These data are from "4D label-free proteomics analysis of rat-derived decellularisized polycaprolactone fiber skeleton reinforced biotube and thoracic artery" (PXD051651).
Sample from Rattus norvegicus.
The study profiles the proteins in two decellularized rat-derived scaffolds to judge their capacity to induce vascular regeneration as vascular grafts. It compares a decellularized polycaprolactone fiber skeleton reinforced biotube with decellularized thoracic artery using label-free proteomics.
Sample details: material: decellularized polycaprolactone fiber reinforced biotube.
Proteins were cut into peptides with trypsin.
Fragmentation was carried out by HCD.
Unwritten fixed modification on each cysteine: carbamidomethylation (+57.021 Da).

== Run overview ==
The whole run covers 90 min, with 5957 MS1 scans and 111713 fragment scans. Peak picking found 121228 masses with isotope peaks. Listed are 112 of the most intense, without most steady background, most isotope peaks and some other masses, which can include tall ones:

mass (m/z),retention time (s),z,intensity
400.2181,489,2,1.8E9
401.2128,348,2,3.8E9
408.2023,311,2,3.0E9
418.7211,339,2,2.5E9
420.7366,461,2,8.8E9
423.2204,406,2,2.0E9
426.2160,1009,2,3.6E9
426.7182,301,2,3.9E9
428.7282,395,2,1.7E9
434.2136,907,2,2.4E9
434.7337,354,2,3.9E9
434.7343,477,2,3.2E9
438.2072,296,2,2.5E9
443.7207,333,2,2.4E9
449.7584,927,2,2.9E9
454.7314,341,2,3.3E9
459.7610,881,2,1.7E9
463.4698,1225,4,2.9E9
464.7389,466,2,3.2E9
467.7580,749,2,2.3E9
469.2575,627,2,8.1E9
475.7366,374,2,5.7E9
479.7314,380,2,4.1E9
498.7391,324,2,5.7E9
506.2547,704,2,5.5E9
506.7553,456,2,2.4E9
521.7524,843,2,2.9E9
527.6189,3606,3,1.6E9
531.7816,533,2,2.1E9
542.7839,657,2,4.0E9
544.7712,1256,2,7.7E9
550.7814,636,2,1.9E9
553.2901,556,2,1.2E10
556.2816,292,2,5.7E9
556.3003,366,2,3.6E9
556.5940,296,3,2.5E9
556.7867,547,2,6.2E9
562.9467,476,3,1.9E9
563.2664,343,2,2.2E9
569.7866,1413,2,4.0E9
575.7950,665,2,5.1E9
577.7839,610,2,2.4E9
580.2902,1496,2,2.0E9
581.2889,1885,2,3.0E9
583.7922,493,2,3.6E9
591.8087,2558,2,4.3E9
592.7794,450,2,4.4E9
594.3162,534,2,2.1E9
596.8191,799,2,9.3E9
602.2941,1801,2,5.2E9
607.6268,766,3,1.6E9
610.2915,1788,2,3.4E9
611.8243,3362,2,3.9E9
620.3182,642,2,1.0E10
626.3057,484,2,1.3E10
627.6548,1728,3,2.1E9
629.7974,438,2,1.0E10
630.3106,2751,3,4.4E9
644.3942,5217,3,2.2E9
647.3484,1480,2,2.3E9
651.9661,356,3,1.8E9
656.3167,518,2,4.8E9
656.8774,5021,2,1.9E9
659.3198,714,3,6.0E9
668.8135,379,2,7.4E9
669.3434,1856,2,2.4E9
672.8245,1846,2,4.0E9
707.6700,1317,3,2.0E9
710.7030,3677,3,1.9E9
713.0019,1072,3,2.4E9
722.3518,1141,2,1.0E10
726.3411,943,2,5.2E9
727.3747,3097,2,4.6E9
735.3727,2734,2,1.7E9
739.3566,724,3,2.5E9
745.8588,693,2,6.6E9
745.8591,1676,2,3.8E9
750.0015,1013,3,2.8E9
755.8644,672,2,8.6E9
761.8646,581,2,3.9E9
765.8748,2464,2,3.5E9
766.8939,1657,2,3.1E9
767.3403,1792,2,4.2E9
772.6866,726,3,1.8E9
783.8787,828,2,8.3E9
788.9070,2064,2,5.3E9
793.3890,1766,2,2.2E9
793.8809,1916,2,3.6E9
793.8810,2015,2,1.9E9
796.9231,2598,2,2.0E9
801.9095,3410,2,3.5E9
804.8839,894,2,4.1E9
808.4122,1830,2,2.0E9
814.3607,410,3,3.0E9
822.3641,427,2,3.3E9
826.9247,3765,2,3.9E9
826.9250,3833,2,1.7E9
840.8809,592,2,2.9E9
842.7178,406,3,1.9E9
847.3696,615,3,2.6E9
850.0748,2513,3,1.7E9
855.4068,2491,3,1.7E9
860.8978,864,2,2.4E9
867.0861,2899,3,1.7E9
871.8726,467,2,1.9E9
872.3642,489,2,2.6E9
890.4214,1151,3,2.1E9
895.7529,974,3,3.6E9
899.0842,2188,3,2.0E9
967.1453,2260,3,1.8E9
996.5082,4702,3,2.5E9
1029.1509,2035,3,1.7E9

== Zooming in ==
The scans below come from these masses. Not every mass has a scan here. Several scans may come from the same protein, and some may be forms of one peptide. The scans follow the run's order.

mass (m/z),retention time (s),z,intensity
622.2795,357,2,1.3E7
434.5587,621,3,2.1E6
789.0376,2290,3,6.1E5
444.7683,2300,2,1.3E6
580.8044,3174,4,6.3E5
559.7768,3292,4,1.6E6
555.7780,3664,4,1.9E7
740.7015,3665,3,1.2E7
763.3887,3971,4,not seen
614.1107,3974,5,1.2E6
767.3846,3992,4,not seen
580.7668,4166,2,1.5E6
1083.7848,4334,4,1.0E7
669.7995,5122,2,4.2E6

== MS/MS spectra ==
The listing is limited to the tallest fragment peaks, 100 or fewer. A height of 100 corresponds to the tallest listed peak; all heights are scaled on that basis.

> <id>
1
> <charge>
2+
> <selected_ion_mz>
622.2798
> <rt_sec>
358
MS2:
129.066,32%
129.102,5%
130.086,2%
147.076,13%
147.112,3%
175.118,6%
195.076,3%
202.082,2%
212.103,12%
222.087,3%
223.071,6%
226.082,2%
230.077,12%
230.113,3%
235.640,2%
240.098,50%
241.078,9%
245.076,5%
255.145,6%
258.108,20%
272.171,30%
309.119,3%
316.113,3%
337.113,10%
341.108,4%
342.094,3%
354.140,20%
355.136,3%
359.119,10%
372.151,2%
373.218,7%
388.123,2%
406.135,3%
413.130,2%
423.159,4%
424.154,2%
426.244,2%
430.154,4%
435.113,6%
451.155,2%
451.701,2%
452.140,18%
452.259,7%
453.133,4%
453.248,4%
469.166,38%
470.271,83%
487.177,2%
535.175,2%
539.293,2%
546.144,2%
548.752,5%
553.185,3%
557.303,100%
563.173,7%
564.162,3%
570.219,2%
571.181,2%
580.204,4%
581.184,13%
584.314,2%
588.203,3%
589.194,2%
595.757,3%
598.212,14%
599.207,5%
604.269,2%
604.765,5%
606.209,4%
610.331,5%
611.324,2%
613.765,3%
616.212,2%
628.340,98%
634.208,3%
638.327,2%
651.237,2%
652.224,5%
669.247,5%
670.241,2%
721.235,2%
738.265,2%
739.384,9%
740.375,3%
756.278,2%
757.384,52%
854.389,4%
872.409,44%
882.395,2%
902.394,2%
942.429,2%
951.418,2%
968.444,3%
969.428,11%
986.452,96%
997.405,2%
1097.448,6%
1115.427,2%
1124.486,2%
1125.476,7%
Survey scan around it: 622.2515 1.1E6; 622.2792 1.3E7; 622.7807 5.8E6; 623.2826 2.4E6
Best hit: EQNDEASPTPR - confident, 99%
Assigned peaks: 175.118: y1; 202.082: int. ND-CO; 230.077: int. ND; 230.113: a2; 240.098: b2-H2O; 241.078: b2-NH3; 245.076: int. DE; 255.145: y2-NH3; 258.108: b2; 272.171: y2; 316.113: int. DEA; 341.108: int. NDE-H2O; 354.140: b3-H2O; 359.119: int. NDE; 372.151: b3; 373.218: y3; 430.154: int. NDEA; 452.259: y4-H2O; 453.248: y4-NH3; 469.166: b4-H2O; 470.271: y4; 487.177: b4; 539.293: y5-H2O; 548.752: y10-H2O 2+; 557.303: y5; 598.212: b5-H2O; 610.331: y6-H2O; 613.765: parent-NH3 2+; 628.340: y6; 669.247: b6-H2O; 756.278: b7-H2O; 757.384: y7; 872.409: y8; 968.444: y9-H2O; 969.428: y9-NH3; 986.452: y9

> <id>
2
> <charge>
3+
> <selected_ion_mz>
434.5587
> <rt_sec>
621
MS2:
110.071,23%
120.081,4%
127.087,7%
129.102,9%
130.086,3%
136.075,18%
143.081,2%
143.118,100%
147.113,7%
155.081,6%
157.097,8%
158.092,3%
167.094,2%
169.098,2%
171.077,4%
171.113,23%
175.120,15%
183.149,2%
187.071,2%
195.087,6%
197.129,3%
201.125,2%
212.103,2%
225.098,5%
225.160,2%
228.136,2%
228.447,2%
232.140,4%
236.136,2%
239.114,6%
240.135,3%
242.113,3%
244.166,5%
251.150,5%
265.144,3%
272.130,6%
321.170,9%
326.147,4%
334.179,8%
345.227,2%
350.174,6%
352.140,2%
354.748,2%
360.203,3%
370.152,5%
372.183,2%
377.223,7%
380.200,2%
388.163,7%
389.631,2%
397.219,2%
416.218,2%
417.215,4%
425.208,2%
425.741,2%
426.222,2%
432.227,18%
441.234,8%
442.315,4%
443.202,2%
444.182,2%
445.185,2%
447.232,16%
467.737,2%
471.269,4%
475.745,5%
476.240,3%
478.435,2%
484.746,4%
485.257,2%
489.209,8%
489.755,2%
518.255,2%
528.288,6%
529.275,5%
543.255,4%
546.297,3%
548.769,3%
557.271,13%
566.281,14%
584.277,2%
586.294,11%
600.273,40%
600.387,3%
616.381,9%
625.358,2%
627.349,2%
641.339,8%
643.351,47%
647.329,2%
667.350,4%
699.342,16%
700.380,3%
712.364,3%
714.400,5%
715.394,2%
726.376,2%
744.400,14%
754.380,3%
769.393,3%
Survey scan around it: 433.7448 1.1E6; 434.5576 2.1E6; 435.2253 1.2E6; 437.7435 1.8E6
Best hit: GIYSHTPVSQGR - confident, 99%
Assigned peaks: 110.071: H immonium; 136.075: Y immonium; 143.118: a2; 158.092: y1-NH3; 171.113: b2; 175.120: y1; 197.129: int. PV; 225.098: int. SH; 232.140: y2; 239.114: int. HT; 265.144: y5-NH3 2+; 326.147: int. SHT; 334.179: b3; 360.203: y3; 370.152: int. YSH-H2O; 388.163: int. YSH; 432.227: y8-H2O 2+; 441.234: y8 2+; 447.232: y4; 475.745: y9-H2O 2+; 476.240: y9-NH3 2+; 484.746: y9 2+; 489.209: int. YSHT; 528.288: y5-H2O; 529.275: y5-NH3; 546.297: y5; 557.271: y10-H2O 2+; 566.281: y10 2+; 643.351: y6; 744.400: y7

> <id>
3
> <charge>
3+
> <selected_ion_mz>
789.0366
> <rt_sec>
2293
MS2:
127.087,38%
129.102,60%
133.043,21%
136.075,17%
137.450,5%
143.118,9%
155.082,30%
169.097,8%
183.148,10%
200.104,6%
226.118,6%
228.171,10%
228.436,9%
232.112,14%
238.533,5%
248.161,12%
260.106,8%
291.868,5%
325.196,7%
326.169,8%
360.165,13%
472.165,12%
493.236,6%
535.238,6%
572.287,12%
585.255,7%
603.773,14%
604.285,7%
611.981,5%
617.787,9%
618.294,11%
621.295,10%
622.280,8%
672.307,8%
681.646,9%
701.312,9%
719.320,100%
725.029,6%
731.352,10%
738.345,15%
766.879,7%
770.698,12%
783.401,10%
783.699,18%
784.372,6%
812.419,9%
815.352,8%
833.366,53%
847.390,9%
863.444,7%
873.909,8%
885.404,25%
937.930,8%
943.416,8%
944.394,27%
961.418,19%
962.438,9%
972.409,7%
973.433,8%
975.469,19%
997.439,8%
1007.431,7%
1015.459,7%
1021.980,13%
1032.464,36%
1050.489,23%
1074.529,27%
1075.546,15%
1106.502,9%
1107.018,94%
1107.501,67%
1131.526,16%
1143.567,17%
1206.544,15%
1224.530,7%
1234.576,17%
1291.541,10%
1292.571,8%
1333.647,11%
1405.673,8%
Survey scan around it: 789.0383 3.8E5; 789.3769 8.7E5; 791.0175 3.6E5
Best hit: VKPLDSGDYVCVAQNPSGDDTK - confident, 99%
Assigned peaks: 129.102: y1-H2O; 133.043: C(cam) immonium; 136.075: Y immonium; 228.171: b2; 248.161: y2; 326.169: int. PLD; 360.165: y7 2+; 472.165: int. PSGDD; 535.238: y5; 585.255: int. PLDSGD; 617.787: b11 2+; 618.294: b11 2+ isotope; 622.280: y6; 701.312: y7-H2O; 719.320: y7; 766.879: b14 2+; 812.419: b8; 815.352: y8-H2O; 833.366: y8; 943.416: y9-H2O; 944.394: y9-NH3; 961.418: y9; 975.469: b9; 1032.464: y10; 1050.489: b20-H2O 2+; 1074.529: b10; 1131.526: y11; 1234.576: b11; 1291.541: y12; 1333.647: b12

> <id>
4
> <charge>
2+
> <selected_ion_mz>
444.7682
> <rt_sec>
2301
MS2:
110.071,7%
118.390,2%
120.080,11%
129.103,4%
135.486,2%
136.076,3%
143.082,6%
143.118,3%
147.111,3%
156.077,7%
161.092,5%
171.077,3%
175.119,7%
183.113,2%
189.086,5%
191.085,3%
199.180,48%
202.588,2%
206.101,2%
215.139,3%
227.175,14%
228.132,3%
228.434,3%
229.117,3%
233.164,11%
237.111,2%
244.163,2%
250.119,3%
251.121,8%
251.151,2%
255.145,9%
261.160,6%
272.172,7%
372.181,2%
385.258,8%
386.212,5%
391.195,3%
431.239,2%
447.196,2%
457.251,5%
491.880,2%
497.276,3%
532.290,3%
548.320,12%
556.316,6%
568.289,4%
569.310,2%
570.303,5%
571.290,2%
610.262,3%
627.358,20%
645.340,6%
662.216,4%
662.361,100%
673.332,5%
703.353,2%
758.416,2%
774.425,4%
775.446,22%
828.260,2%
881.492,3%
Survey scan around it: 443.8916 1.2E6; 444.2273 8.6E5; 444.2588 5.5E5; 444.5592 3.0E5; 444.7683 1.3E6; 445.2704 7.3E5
Best hit: IINYLPR - fairly confident, 95%
Assigned peaks: 136.076: Y immonium; 175.119: y1; 199.180: a2; 227.175: b2; 228.132: int. IN; 255.145: y2-NH3; 272.172: y2; 385.258: y3; 391.195: int. INY; 548.320: y4; 645.340: y5-NH3; 662.361: y5; 758.416: y6-NH3; 775.446: y6

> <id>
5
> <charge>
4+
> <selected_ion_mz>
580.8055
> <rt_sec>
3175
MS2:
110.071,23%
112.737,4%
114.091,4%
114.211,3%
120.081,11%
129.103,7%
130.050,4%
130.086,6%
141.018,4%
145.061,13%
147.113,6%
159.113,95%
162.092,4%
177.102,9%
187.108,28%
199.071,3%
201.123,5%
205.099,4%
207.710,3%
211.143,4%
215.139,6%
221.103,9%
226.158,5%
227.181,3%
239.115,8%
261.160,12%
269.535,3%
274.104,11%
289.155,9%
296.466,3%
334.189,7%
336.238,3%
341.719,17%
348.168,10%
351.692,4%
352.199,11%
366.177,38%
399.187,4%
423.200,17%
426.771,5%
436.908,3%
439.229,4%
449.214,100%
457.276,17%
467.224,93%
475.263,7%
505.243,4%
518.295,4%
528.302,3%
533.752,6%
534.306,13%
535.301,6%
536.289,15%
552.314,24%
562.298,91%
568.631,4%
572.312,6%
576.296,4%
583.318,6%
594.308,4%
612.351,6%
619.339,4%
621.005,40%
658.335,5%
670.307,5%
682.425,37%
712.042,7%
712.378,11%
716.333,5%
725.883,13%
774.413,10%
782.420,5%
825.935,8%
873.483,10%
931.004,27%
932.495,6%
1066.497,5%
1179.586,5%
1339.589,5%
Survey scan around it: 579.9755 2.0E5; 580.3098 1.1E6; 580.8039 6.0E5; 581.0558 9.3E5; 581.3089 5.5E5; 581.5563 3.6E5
Best hit: SVSGEPLSLHCVSDGIPKPNVK - fairly confident, 90%
Assigned peaks: 110.071: H immonium; 129.103: y1-H2O; 130.086: y1-NH3; 147.113: y1; 159.113: a2; 187.108: b2; 274.104: int. SGE; 341.719: y6 2+; 352.199: y10 3+; 426.771: y8 2+; 457.276: y4; 576.296: parent-H2O 4+; 621.005: y17 3+; 682.425: y6; 712.042: y20 3+; 712.378: y20 3+ isotope; 725.883: y13 2+; 782.420: y14 2+; 825.935: y15 2+; 931.004: y17 2+

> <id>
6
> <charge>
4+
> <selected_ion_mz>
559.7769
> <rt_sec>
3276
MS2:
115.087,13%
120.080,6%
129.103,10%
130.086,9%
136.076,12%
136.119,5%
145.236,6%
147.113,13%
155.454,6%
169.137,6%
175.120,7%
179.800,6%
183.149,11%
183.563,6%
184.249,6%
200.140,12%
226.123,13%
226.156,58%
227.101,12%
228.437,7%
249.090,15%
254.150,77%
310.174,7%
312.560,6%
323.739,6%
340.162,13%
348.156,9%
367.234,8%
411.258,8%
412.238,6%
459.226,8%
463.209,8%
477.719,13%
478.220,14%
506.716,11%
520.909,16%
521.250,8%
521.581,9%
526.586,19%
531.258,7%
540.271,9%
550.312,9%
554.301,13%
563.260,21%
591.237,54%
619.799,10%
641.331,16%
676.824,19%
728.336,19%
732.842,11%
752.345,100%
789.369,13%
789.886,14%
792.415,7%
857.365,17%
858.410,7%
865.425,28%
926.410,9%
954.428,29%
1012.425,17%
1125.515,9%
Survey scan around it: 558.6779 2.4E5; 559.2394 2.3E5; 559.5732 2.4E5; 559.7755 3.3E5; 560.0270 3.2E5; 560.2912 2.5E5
Best hit: M[Oxidation]TPILSPQNLLSCDTHHQK - fairly confident, 95%
Assigned peaks: 129.103: y1-H2O; 130.086: y1-NH3; 147.113: y1; 249.090: b2; 340.162: int. PQN; 411.258: int. PILS; 412.238: y3; 459.226: b4; 463.209: y7 2+; 506.716: y8 2+; 526.586: y13 3+; 554.301: b5-H2O; 563.260: y9 2+; 619.799: y10 2+; 641.331: b6-H2O; 676.824: y11 2+; 789.369: y13 2+; 1012.425: y8; 1125.515: y9

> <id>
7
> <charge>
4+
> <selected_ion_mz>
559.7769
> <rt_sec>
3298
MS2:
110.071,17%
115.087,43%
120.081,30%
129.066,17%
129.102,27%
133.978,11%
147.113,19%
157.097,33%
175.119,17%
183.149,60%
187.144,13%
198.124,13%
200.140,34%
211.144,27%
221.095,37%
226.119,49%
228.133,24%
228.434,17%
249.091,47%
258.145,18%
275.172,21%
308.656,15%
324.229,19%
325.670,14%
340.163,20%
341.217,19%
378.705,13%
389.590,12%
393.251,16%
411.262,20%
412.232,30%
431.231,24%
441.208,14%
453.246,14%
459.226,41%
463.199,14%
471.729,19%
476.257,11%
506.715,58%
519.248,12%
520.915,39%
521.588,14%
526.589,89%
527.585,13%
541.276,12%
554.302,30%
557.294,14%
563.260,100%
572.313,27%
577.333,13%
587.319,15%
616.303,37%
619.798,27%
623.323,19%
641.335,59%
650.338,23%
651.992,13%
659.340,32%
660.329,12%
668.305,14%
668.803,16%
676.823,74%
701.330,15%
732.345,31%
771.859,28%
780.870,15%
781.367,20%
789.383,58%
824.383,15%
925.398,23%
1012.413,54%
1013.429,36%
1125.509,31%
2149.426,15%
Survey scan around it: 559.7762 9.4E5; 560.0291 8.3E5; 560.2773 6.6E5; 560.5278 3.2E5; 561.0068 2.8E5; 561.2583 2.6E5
The same precursor as scan 6 and at about the same time. Recurring here: scan 6's y8, y8 2+, y9, y9 2+, y10 2+, y11 2+, y13 2+ and y13 3+.
Best hit: M[Oxidation]TPILSPQNLLSCDTHHQK - confident, 99%
Assigned peaks: 110.071: H immonium; 129.102: y1-H2O; 147.113: y1; 183.149: int. PI-CO; 198.124: int. PQ-CO; 200.140: int. NL-CO; 211.144: int. PI; 221.095: a2; 226.119: int. PQ; 228.133: int. NL; 249.091: b2; 258.145: y2-NH3; 275.172: y2; 324.229: int. PIL; 325.670: y5 2+; 340.163: int. PQN; 341.217: int. NLL; 411.262: int. PILS; 412.232: y3; 431.231: a4; 453.246: int. PQNL; 459.226: b4; 463.199: y7 2+; 506.715: y8 2+; 526.589: y13 3+; 554.302: b5-H2O; 563.260: y9 2+; 572.313: b5; 619.798: y10 2+; 641.335: b6-H2O; 650.338: y5; 659.340: b6; 668.305: y11-NH3 2+; 668.803: y11-NH3 2+ isotope; 676.823: y11 2+; 732.345: y12-NH3 2+; 780.870: y13-NH3 2+; 781.367: y13-NH3 2+ isotope; 789.383: y13 2+; 824.383: y14-NH3 2+; 925.398: y7; 1012.413: y8; 1125.509: y9

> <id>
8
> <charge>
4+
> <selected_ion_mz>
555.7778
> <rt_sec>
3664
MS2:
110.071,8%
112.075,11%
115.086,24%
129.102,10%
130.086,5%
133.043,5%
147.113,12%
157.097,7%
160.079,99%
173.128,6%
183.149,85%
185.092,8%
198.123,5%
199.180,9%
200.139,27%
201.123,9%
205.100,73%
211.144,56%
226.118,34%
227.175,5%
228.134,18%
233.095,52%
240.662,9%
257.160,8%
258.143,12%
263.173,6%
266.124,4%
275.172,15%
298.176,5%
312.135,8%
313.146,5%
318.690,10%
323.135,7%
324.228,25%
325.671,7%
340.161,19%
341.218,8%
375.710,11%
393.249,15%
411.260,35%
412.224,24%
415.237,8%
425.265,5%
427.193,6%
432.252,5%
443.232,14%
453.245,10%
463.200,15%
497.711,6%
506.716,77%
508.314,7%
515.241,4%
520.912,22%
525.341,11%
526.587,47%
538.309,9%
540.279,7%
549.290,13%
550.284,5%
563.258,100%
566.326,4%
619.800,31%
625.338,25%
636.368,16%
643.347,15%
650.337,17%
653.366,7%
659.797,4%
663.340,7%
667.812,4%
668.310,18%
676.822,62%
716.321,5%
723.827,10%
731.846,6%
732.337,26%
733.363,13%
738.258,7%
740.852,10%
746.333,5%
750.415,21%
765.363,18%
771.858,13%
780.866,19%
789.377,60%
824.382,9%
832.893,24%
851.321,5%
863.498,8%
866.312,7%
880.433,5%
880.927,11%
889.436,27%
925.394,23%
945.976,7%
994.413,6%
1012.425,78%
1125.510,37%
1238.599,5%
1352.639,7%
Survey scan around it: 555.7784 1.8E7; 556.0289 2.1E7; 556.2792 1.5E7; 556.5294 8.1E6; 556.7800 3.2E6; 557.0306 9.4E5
Relative to scan 6, this peptide measures about 16.00 Da lighter. Shared peaks include that scan's y8, y8 2+, y9, y9 2+, y10 2+, y11 2+, y13 2+ and y13 3+. Moved by the same mass: that scan's b2 to 233.095, b4 to 443.232.
Best hit: MTPILSPQNLLSCDTHHQK - confident, 99%
Assigned peaks: 110.071: H immonium; 129.102: y1-H2O; 130.086: y1-NH3; 133.043: C(cam) immonium; 147.113: y1; 157.097: int. SP-CO; 173.128: int. LS-CO; 183.149: int. PI-CO; 185.092: int. SP; 198.123: int. PQ-CO; 199.180: int. IL-CO; 200.139: int. NL-CO; 201.123: int. LS; 205.100: a2; 211.144: int. PI; 226.118: int. PQ; 227.175: int. IL; 228.134: int. NL; 233.095: b2; 257.160: y2-H2O; 258.143: y2-NH3; 266.124: int. HQ; 275.172: y2; 298.176: int. LSP; 312.135: b3-H2O; 324.228: int. PIL; 325.671: y5 2+; 340.161: int. PQN; 341.218: int. NLL; 411.260: int. PILS; 415.237: a4; 427.193: int. SPQN; 443.232: b4; 453.245: int. PQNL; 463.200: y7 2+; 497.711: y8-H2O 2+; 506.716: y8 2+; 508.314: int. PILSP; 526.587: y13 3+; 538.309: b5-H2O; 549.290: y4; 563.258: y9 2+; 566.326: int. PQNLL; 619.800: y10 2+; 625.338: b6-H2O; 636.368: int. PILSPQ; 643.347: b6; 650.337: y5; 653.366: int. PQNLLS; 663.340: y17 3+; 667.812: y11-H2O 2+; 668.310: y11-NH3 2+; 676.822: y11 2+; 731.846: y12-H2O 2+; 732.337: y12-NH3 2+; 740.852: y12 2+; 765.363: y6; 780.866: y13-NH3 2+; 789.377: y13 2+; 824.382: y14-NH3 2+; 832.893: y14 2+; 880.433: y15-H2O 2+; 880.927: y15-NH3 2+; 889.436: y15 2+; 925.394: y7; 945.976: y16 2+; 994.413: y8-H2O; 1012.425: y8; 1125.510: y9; 1238.599: y10; 1352.639: y11

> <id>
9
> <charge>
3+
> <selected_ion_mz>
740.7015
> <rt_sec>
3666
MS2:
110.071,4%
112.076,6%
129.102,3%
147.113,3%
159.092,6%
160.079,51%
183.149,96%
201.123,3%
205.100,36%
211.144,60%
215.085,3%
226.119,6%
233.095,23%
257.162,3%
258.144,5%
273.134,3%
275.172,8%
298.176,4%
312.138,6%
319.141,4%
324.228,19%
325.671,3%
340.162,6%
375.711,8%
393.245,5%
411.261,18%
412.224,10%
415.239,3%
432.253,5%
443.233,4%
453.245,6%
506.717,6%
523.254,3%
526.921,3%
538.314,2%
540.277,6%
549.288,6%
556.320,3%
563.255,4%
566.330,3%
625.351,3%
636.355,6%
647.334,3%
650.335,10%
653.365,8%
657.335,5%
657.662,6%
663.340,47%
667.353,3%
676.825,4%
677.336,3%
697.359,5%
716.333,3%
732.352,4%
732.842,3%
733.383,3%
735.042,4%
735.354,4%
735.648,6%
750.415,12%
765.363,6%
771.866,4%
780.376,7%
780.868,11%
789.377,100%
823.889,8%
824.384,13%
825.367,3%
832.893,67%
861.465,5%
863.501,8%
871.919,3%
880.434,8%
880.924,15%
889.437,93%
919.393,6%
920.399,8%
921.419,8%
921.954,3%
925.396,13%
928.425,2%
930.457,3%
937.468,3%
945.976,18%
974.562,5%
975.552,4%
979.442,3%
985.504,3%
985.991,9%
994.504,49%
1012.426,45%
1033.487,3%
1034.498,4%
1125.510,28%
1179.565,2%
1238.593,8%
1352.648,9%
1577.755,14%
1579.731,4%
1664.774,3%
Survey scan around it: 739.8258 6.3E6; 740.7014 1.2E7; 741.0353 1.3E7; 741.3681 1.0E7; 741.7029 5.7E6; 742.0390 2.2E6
Same neutral mass as scan 8, at another charge and at about the same time. The peaks in common include scan 8's y10, y11, y11 2+, y13 2+, y14 2+, y15 2+, y16 2+ and y17 3+.
Best hit: MTPILSPQNLLSCDTHHQK - confident, 99%
Assigned peaks: 110.071: H immonium; 129.102: y1-H2O; 147.113: y1; 183.149: int. PI-CO; 201.123: int. LS; 205.100: a2; 211.144: int. PI; 215.085: b2-H2O; 226.119: int. PQ; 233.095: b2; 257.162: y2-H2O; 258.144: y2-NH3; 275.172: y2; 298.176: int. LSP; 312.138: b3-H2O; 324.228: int. PIL; 325.671: y5 2+; 340.162: int. PQN; 411.261: int. PILS; 415.239: a4; 443.233: b4; 453.245: int. PQNL; 506.717: y8 2+; 549.288: y4; 556.320: b5; 563.255: y9 2+; 566.330: int. PQNLL; 650.335: y5; 653.365: int. PQNLLS; 663.340: y17 3+; 676.825: y11 2+; 765.363: y6; 780.376: y13-H2O 2+; 780.868: y13-NH3 2+; 789.377: y13 2+; 823.889: y14-H2O 2+; 824.384: y14-NH3 2+; 832.893: y14 2+; 880.434: y15-H2O 2+; 880.924: y15-NH3 2+; 889.437: y15 2+; 925.396: y7; 937.468: y16-NH3 2+; 945.976: y16 2+; 985.504: y17-H2O 2+; 985.991: y17-NH3 2+; 994.504: y17 2+; 1012.426: y8; 1125.510: y9; 1238.593: y10; 1352.648: y11; 1577.755: y13; 1664.774: y14

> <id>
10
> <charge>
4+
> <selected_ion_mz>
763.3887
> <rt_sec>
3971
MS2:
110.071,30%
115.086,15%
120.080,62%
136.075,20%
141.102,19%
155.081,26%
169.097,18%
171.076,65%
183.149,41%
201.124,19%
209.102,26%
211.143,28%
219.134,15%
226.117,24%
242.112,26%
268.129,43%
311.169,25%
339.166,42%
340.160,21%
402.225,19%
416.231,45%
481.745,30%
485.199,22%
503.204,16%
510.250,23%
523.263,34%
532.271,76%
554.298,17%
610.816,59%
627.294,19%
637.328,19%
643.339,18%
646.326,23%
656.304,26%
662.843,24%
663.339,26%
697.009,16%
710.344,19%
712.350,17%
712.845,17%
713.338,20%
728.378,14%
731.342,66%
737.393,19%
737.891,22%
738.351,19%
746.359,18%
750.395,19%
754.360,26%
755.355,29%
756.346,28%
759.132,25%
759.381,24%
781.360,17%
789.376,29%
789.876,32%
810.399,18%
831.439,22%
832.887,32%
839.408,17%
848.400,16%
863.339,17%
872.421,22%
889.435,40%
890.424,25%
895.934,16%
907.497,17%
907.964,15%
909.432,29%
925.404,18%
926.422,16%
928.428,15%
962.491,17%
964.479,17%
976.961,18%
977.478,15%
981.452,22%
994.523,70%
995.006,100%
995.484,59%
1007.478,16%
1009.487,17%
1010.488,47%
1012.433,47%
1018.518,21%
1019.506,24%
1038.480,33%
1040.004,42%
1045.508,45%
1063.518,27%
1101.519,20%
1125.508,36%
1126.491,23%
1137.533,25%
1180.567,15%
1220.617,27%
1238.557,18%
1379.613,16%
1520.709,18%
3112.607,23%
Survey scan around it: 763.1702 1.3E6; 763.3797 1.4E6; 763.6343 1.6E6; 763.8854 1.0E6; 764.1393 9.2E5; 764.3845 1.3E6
Relative to scan 9, the neutral mass is about 830.44 Da heavier. Shared peaks include scan 9's y7, y8, y9, y13 2+, y14 2+, y15 2+, y17 2+ and y17 3+. Moved by the same mass: scan 9's b2 to 1063.518 (b10 here).
Best hit: VSIHSLGHMTPILSPQNLLSCDTHHQK - fairly confident, 90%
Assigned peaks: 110.071: H immonium; 169.097: b2-H2O; 340.160: int. PQN; 416.231: b8 2+; 481.745: b9 2+; 523.263: b10-H2O 2+; 532.271: b10 2+; 637.328: b12 2+; 663.339: y17 3+; 697.009: y18 3+; 728.378: b14-H2O 2+; 737.393: b14 2+; 737.891: b14 2+ isotope; 759.132: parent-NH3 4+; 759.381: parent-NH3 4+ isotope; 789.376: y13 2+; 789.876: y13 2+ isotope; 831.439: b8; 832.887: y14 2+; 889.435: y15 2+; 925.404: y7; 962.491: b9; 994.523: y17 2+; 1012.433: y8; 1045.508: b10-H2O; 1063.518: b10; 1125.508: y9

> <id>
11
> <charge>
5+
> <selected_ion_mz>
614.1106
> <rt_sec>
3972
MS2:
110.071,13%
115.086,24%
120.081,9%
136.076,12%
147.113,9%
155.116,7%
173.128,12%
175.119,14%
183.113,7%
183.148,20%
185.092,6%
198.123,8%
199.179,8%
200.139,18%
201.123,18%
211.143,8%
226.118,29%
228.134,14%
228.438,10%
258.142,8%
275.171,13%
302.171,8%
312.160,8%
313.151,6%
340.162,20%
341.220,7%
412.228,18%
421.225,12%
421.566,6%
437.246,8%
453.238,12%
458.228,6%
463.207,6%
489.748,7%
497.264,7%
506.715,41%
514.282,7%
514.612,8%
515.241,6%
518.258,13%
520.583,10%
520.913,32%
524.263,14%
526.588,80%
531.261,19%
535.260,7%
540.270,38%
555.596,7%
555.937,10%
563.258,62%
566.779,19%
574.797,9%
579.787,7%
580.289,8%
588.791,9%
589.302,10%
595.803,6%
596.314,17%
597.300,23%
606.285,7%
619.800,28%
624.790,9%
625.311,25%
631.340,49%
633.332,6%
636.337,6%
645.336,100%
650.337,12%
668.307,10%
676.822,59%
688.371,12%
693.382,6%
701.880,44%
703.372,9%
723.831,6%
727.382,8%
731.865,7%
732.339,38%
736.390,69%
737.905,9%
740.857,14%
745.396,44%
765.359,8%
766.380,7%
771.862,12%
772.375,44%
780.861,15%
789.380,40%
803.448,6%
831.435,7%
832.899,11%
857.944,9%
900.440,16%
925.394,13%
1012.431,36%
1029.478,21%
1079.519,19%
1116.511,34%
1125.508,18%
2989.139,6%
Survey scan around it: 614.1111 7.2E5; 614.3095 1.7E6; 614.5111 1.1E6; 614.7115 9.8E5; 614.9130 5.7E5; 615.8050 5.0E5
Compared with scan 10, this peptide measures about 15.99 Da heavier. The peaks in common include that scan's b8, y7, y8, y9, y13 2+ and y14 2+. Shifted by that mass, divided by the ion's charge: that scan's b9 2+ to 489.748, b10 to 1079.519, b10 2+ to 540.270, b12 2+ to 645.336, b14 2+ to 745.396.
Best hit: VSIHSLGHM[Oxidation]TPILSPQNLLSCDTHHQK - confident, 99%
Assigned peaks: 110.071: H immonium; 147.113: y1; 173.128: int. SI-CO; 183.113: int. SI-H2O; 183.148: int. PI-CO; 185.092: int. SP; 198.123: int. PQ-CO; 200.139: int. NL-CO; 201.123: int. SI; 211.143: int. PI; 226.118: int. PQ; 228.134: int. NL; 258.142: y2-NH3; 275.171: y2; 313.151: int. SPQ; 340.162: int. PQN; 341.220: int. NLL; 412.228: y3; 437.246: b4; 463.207: y7 2+; 489.748: b9 2+; 497.264: b14 3+; 506.715: y8 2+; 526.588: y13 3+; 531.261: b10-H2O 2+; 540.270: b10 2+; 555.596: y14 3+; 563.258: y9 2+; 579.787: b11-H2O 2+; 580.289: b11-H2O 2+ isotope; 588.791: b11 2+; 619.800: y10 2+; 636.337: b12-H2O 2+; 645.336: b12 2+; 650.337: y5; 668.307: y11-NH3 2+; 676.822: y11 2+; 701.880: b13 2+; 732.339: y12-NH3 2+; 736.390: b14-H2O 2+; 740.857: y12 2+; 745.396: b14 2+; 765.359: y6; 780.861: y13-NH3 2+; 789.380: y13 2+; 803.448: a8; 831.435: b8; 832.899: y14 2+; 857.944: b16 2+; 925.394: y7; 1012.431: y8; 1079.519: b10; 1125.508: y9

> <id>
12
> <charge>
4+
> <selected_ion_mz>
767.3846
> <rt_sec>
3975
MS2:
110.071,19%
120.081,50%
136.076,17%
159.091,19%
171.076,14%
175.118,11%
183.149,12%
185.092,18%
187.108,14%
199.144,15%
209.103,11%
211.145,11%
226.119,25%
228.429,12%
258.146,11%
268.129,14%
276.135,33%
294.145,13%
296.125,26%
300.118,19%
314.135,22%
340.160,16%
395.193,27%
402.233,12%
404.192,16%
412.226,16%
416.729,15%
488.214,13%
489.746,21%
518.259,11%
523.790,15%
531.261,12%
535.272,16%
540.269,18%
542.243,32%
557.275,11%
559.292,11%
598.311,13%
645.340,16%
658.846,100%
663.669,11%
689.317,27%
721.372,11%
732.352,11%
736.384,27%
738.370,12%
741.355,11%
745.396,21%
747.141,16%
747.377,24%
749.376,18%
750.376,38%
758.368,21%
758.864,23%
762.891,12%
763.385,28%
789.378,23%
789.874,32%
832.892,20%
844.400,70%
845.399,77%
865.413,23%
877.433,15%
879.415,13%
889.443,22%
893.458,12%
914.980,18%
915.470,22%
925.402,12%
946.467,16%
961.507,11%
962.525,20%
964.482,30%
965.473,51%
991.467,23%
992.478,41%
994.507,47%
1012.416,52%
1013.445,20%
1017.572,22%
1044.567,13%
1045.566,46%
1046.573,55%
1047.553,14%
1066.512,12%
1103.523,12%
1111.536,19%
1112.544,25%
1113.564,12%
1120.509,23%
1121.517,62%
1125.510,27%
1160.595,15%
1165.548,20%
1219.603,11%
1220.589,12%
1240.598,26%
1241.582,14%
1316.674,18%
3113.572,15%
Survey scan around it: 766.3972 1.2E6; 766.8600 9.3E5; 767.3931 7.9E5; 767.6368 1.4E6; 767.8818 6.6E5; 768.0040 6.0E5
Same neutral mass as scan 11, in a different charge state and at about the same time. Shared peaks include scan 11's b12 2+, b14 2+, y3, y7, y8, y9, y13 2+ and y14 2+.
Best hit: VSIHSLGHM[Oxidation]TPILSPQNLLSCDTHHQK - fairly confident, 90%
Assigned peaks: 110.071: H immonium; 187.108: b2; 258.146: y2-NH3; 340.160: int. PQN; 412.226: y3; 489.746: b9 2+; 531.261: b10-H2O 2+; 540.269: b10 2+; 645.340: b12 2+; 736.384: b14-H2O 2+; 745.396: b14 2+; 762.891: parent-H2O 4+; 789.378: y13 2+; 789.874: y13 2+ isotope; 832.892: y14 2+; 877.433: y23 3+; 889.443: y15 2+; 914.980: b17 2+; 925.402: y7; 962.525: b18-H2O 2+; 994.507: y17 2+; 1012.416: y8; 1125.510: y9; 1220.589: y10-H2O

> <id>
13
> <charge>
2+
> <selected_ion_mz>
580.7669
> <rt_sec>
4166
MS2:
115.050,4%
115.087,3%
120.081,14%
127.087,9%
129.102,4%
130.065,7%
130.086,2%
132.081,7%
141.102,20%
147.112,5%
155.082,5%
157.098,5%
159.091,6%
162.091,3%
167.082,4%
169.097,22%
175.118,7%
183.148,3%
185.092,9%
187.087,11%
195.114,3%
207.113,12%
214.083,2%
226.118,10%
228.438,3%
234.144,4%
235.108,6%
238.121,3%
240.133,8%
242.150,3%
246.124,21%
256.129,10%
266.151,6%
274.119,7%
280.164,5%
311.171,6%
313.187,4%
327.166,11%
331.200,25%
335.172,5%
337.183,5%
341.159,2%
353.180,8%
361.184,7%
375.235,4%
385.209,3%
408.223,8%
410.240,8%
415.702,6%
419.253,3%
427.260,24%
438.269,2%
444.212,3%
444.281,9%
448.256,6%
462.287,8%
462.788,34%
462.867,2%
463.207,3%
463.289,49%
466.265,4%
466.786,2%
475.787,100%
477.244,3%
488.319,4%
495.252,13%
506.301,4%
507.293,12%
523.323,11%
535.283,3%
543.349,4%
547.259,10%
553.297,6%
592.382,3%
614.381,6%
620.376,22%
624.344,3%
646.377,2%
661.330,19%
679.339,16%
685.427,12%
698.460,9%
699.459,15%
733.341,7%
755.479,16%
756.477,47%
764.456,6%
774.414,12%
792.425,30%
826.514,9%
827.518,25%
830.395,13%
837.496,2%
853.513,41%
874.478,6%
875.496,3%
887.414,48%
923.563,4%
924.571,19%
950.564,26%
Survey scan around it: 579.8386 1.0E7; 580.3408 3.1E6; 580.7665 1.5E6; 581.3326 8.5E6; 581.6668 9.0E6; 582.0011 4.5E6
Best hit: SWGPWWGER - fairly confident, 85%
Assigned peaks: 159.091: W immonium; 175.118: y1; 246.124: a2; 274.119: b2; 361.184: y3; 415.702: y6 2+; 444.212: y7 2+; 547.259: y4; 733.341: y5; 830.395: y6; 887.414: y7

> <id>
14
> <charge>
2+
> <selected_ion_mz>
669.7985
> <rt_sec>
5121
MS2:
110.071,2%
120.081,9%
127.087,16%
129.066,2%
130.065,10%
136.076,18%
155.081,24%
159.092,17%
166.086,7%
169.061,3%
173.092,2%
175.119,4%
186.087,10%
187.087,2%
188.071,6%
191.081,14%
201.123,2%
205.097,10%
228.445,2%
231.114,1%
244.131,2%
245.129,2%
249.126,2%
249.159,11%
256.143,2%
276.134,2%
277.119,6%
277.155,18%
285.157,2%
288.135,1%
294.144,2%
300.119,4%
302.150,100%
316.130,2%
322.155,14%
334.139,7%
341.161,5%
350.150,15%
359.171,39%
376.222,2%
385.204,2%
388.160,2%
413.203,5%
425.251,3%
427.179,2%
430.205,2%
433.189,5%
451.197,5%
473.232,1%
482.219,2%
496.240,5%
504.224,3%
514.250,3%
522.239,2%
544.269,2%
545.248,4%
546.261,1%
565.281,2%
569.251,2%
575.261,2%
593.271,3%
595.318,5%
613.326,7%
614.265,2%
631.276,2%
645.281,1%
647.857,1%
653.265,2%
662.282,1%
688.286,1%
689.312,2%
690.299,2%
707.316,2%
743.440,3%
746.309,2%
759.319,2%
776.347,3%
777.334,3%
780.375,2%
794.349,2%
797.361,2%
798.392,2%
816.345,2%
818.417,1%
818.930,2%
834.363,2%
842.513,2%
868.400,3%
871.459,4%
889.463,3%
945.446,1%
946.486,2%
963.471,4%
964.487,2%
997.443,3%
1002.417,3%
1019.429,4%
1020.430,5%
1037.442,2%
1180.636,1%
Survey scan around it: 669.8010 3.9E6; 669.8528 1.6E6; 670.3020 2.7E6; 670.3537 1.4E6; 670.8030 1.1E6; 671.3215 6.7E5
Best hit: YWTAANSWGPW - confident, 99%
Assigned peaks: 127.087: int. GP-CO; 136.076: Y immonium; 155.081: int. GP; 159.092: W immonium; 173.092: int. TA; 186.087: int. AN; 187.087: y1-H2O; 205.097: y1; 244.131: int. TAA; 288.135: int. WT; 302.150: y2; 322.155: a2; 341.161: y3-H2O; 350.150: b2; 359.171: y3; 388.160: int. NSW; 430.205: int. WTAA; 433.189: b3-H2O; 451.197: b3; 504.224: b4-H2O; 522.239: b4; 545.248: y4; 565.281: a5; 575.261: b5-H2O; 593.271: b5; 707.316: b6; 794.349: b7; 1019.429: b9-H2O; 1020.430: b9-H2O isotope; 1037.442: b9

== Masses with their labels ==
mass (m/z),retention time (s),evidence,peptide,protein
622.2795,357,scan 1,EQNDEASPTPR,Tinagl1
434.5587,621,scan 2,GIYSHTPVSQGR,Tinagl1
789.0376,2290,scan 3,VKPLDSGDYVCVAQNPSGDDTK,Igsf10
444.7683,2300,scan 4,IINYLPR,Igsf10
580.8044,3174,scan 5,SVSGEPLSLHCVSDGIPKPNVK,Igsf10
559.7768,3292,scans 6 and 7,M[Oxidation]TPILSPQNLLSCDTHHQK,Tinagl1
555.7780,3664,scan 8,MTPILSPQNLLSCDTHHQK,Tinagl1
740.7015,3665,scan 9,MTPILSPQNLLSCDTHHQK,Tinagl1
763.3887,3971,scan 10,VSIHSLGHMTPILSPQNLLSCDTHHQK,Tinagl1
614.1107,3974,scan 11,VSIHSLGHM[Oxidation]TPILSPQNLLSCDTHHQK,Tinagl1
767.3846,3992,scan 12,VSIHSLGHM[Oxidation]TPILSPQNLLSCDTHHQK,Tinagl1
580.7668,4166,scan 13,SWGPWWGER,Tinagl1
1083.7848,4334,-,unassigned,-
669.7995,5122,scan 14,YWTAANSWGPW,Tinagl1

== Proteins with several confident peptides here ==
- Scans 1, 2, 6, 7, 8, 9, 10, 11, 12, 13 and 14: 6 peptides of Tubulointerstitial nephritis antigen-like (Tinagl1, Q9EQT5). These scans cover residues 241-267, 298-308, 379-390 and 420-434 of its 467 residues.
- Scans 3, 4 and 5: 3 peptides of Immunoglobulin superfamily member 10 (Igsf10, Q6WRH9). These scans cover residues 2177-2198, 2418-2439 and 2504-2510 of its 2597 residues.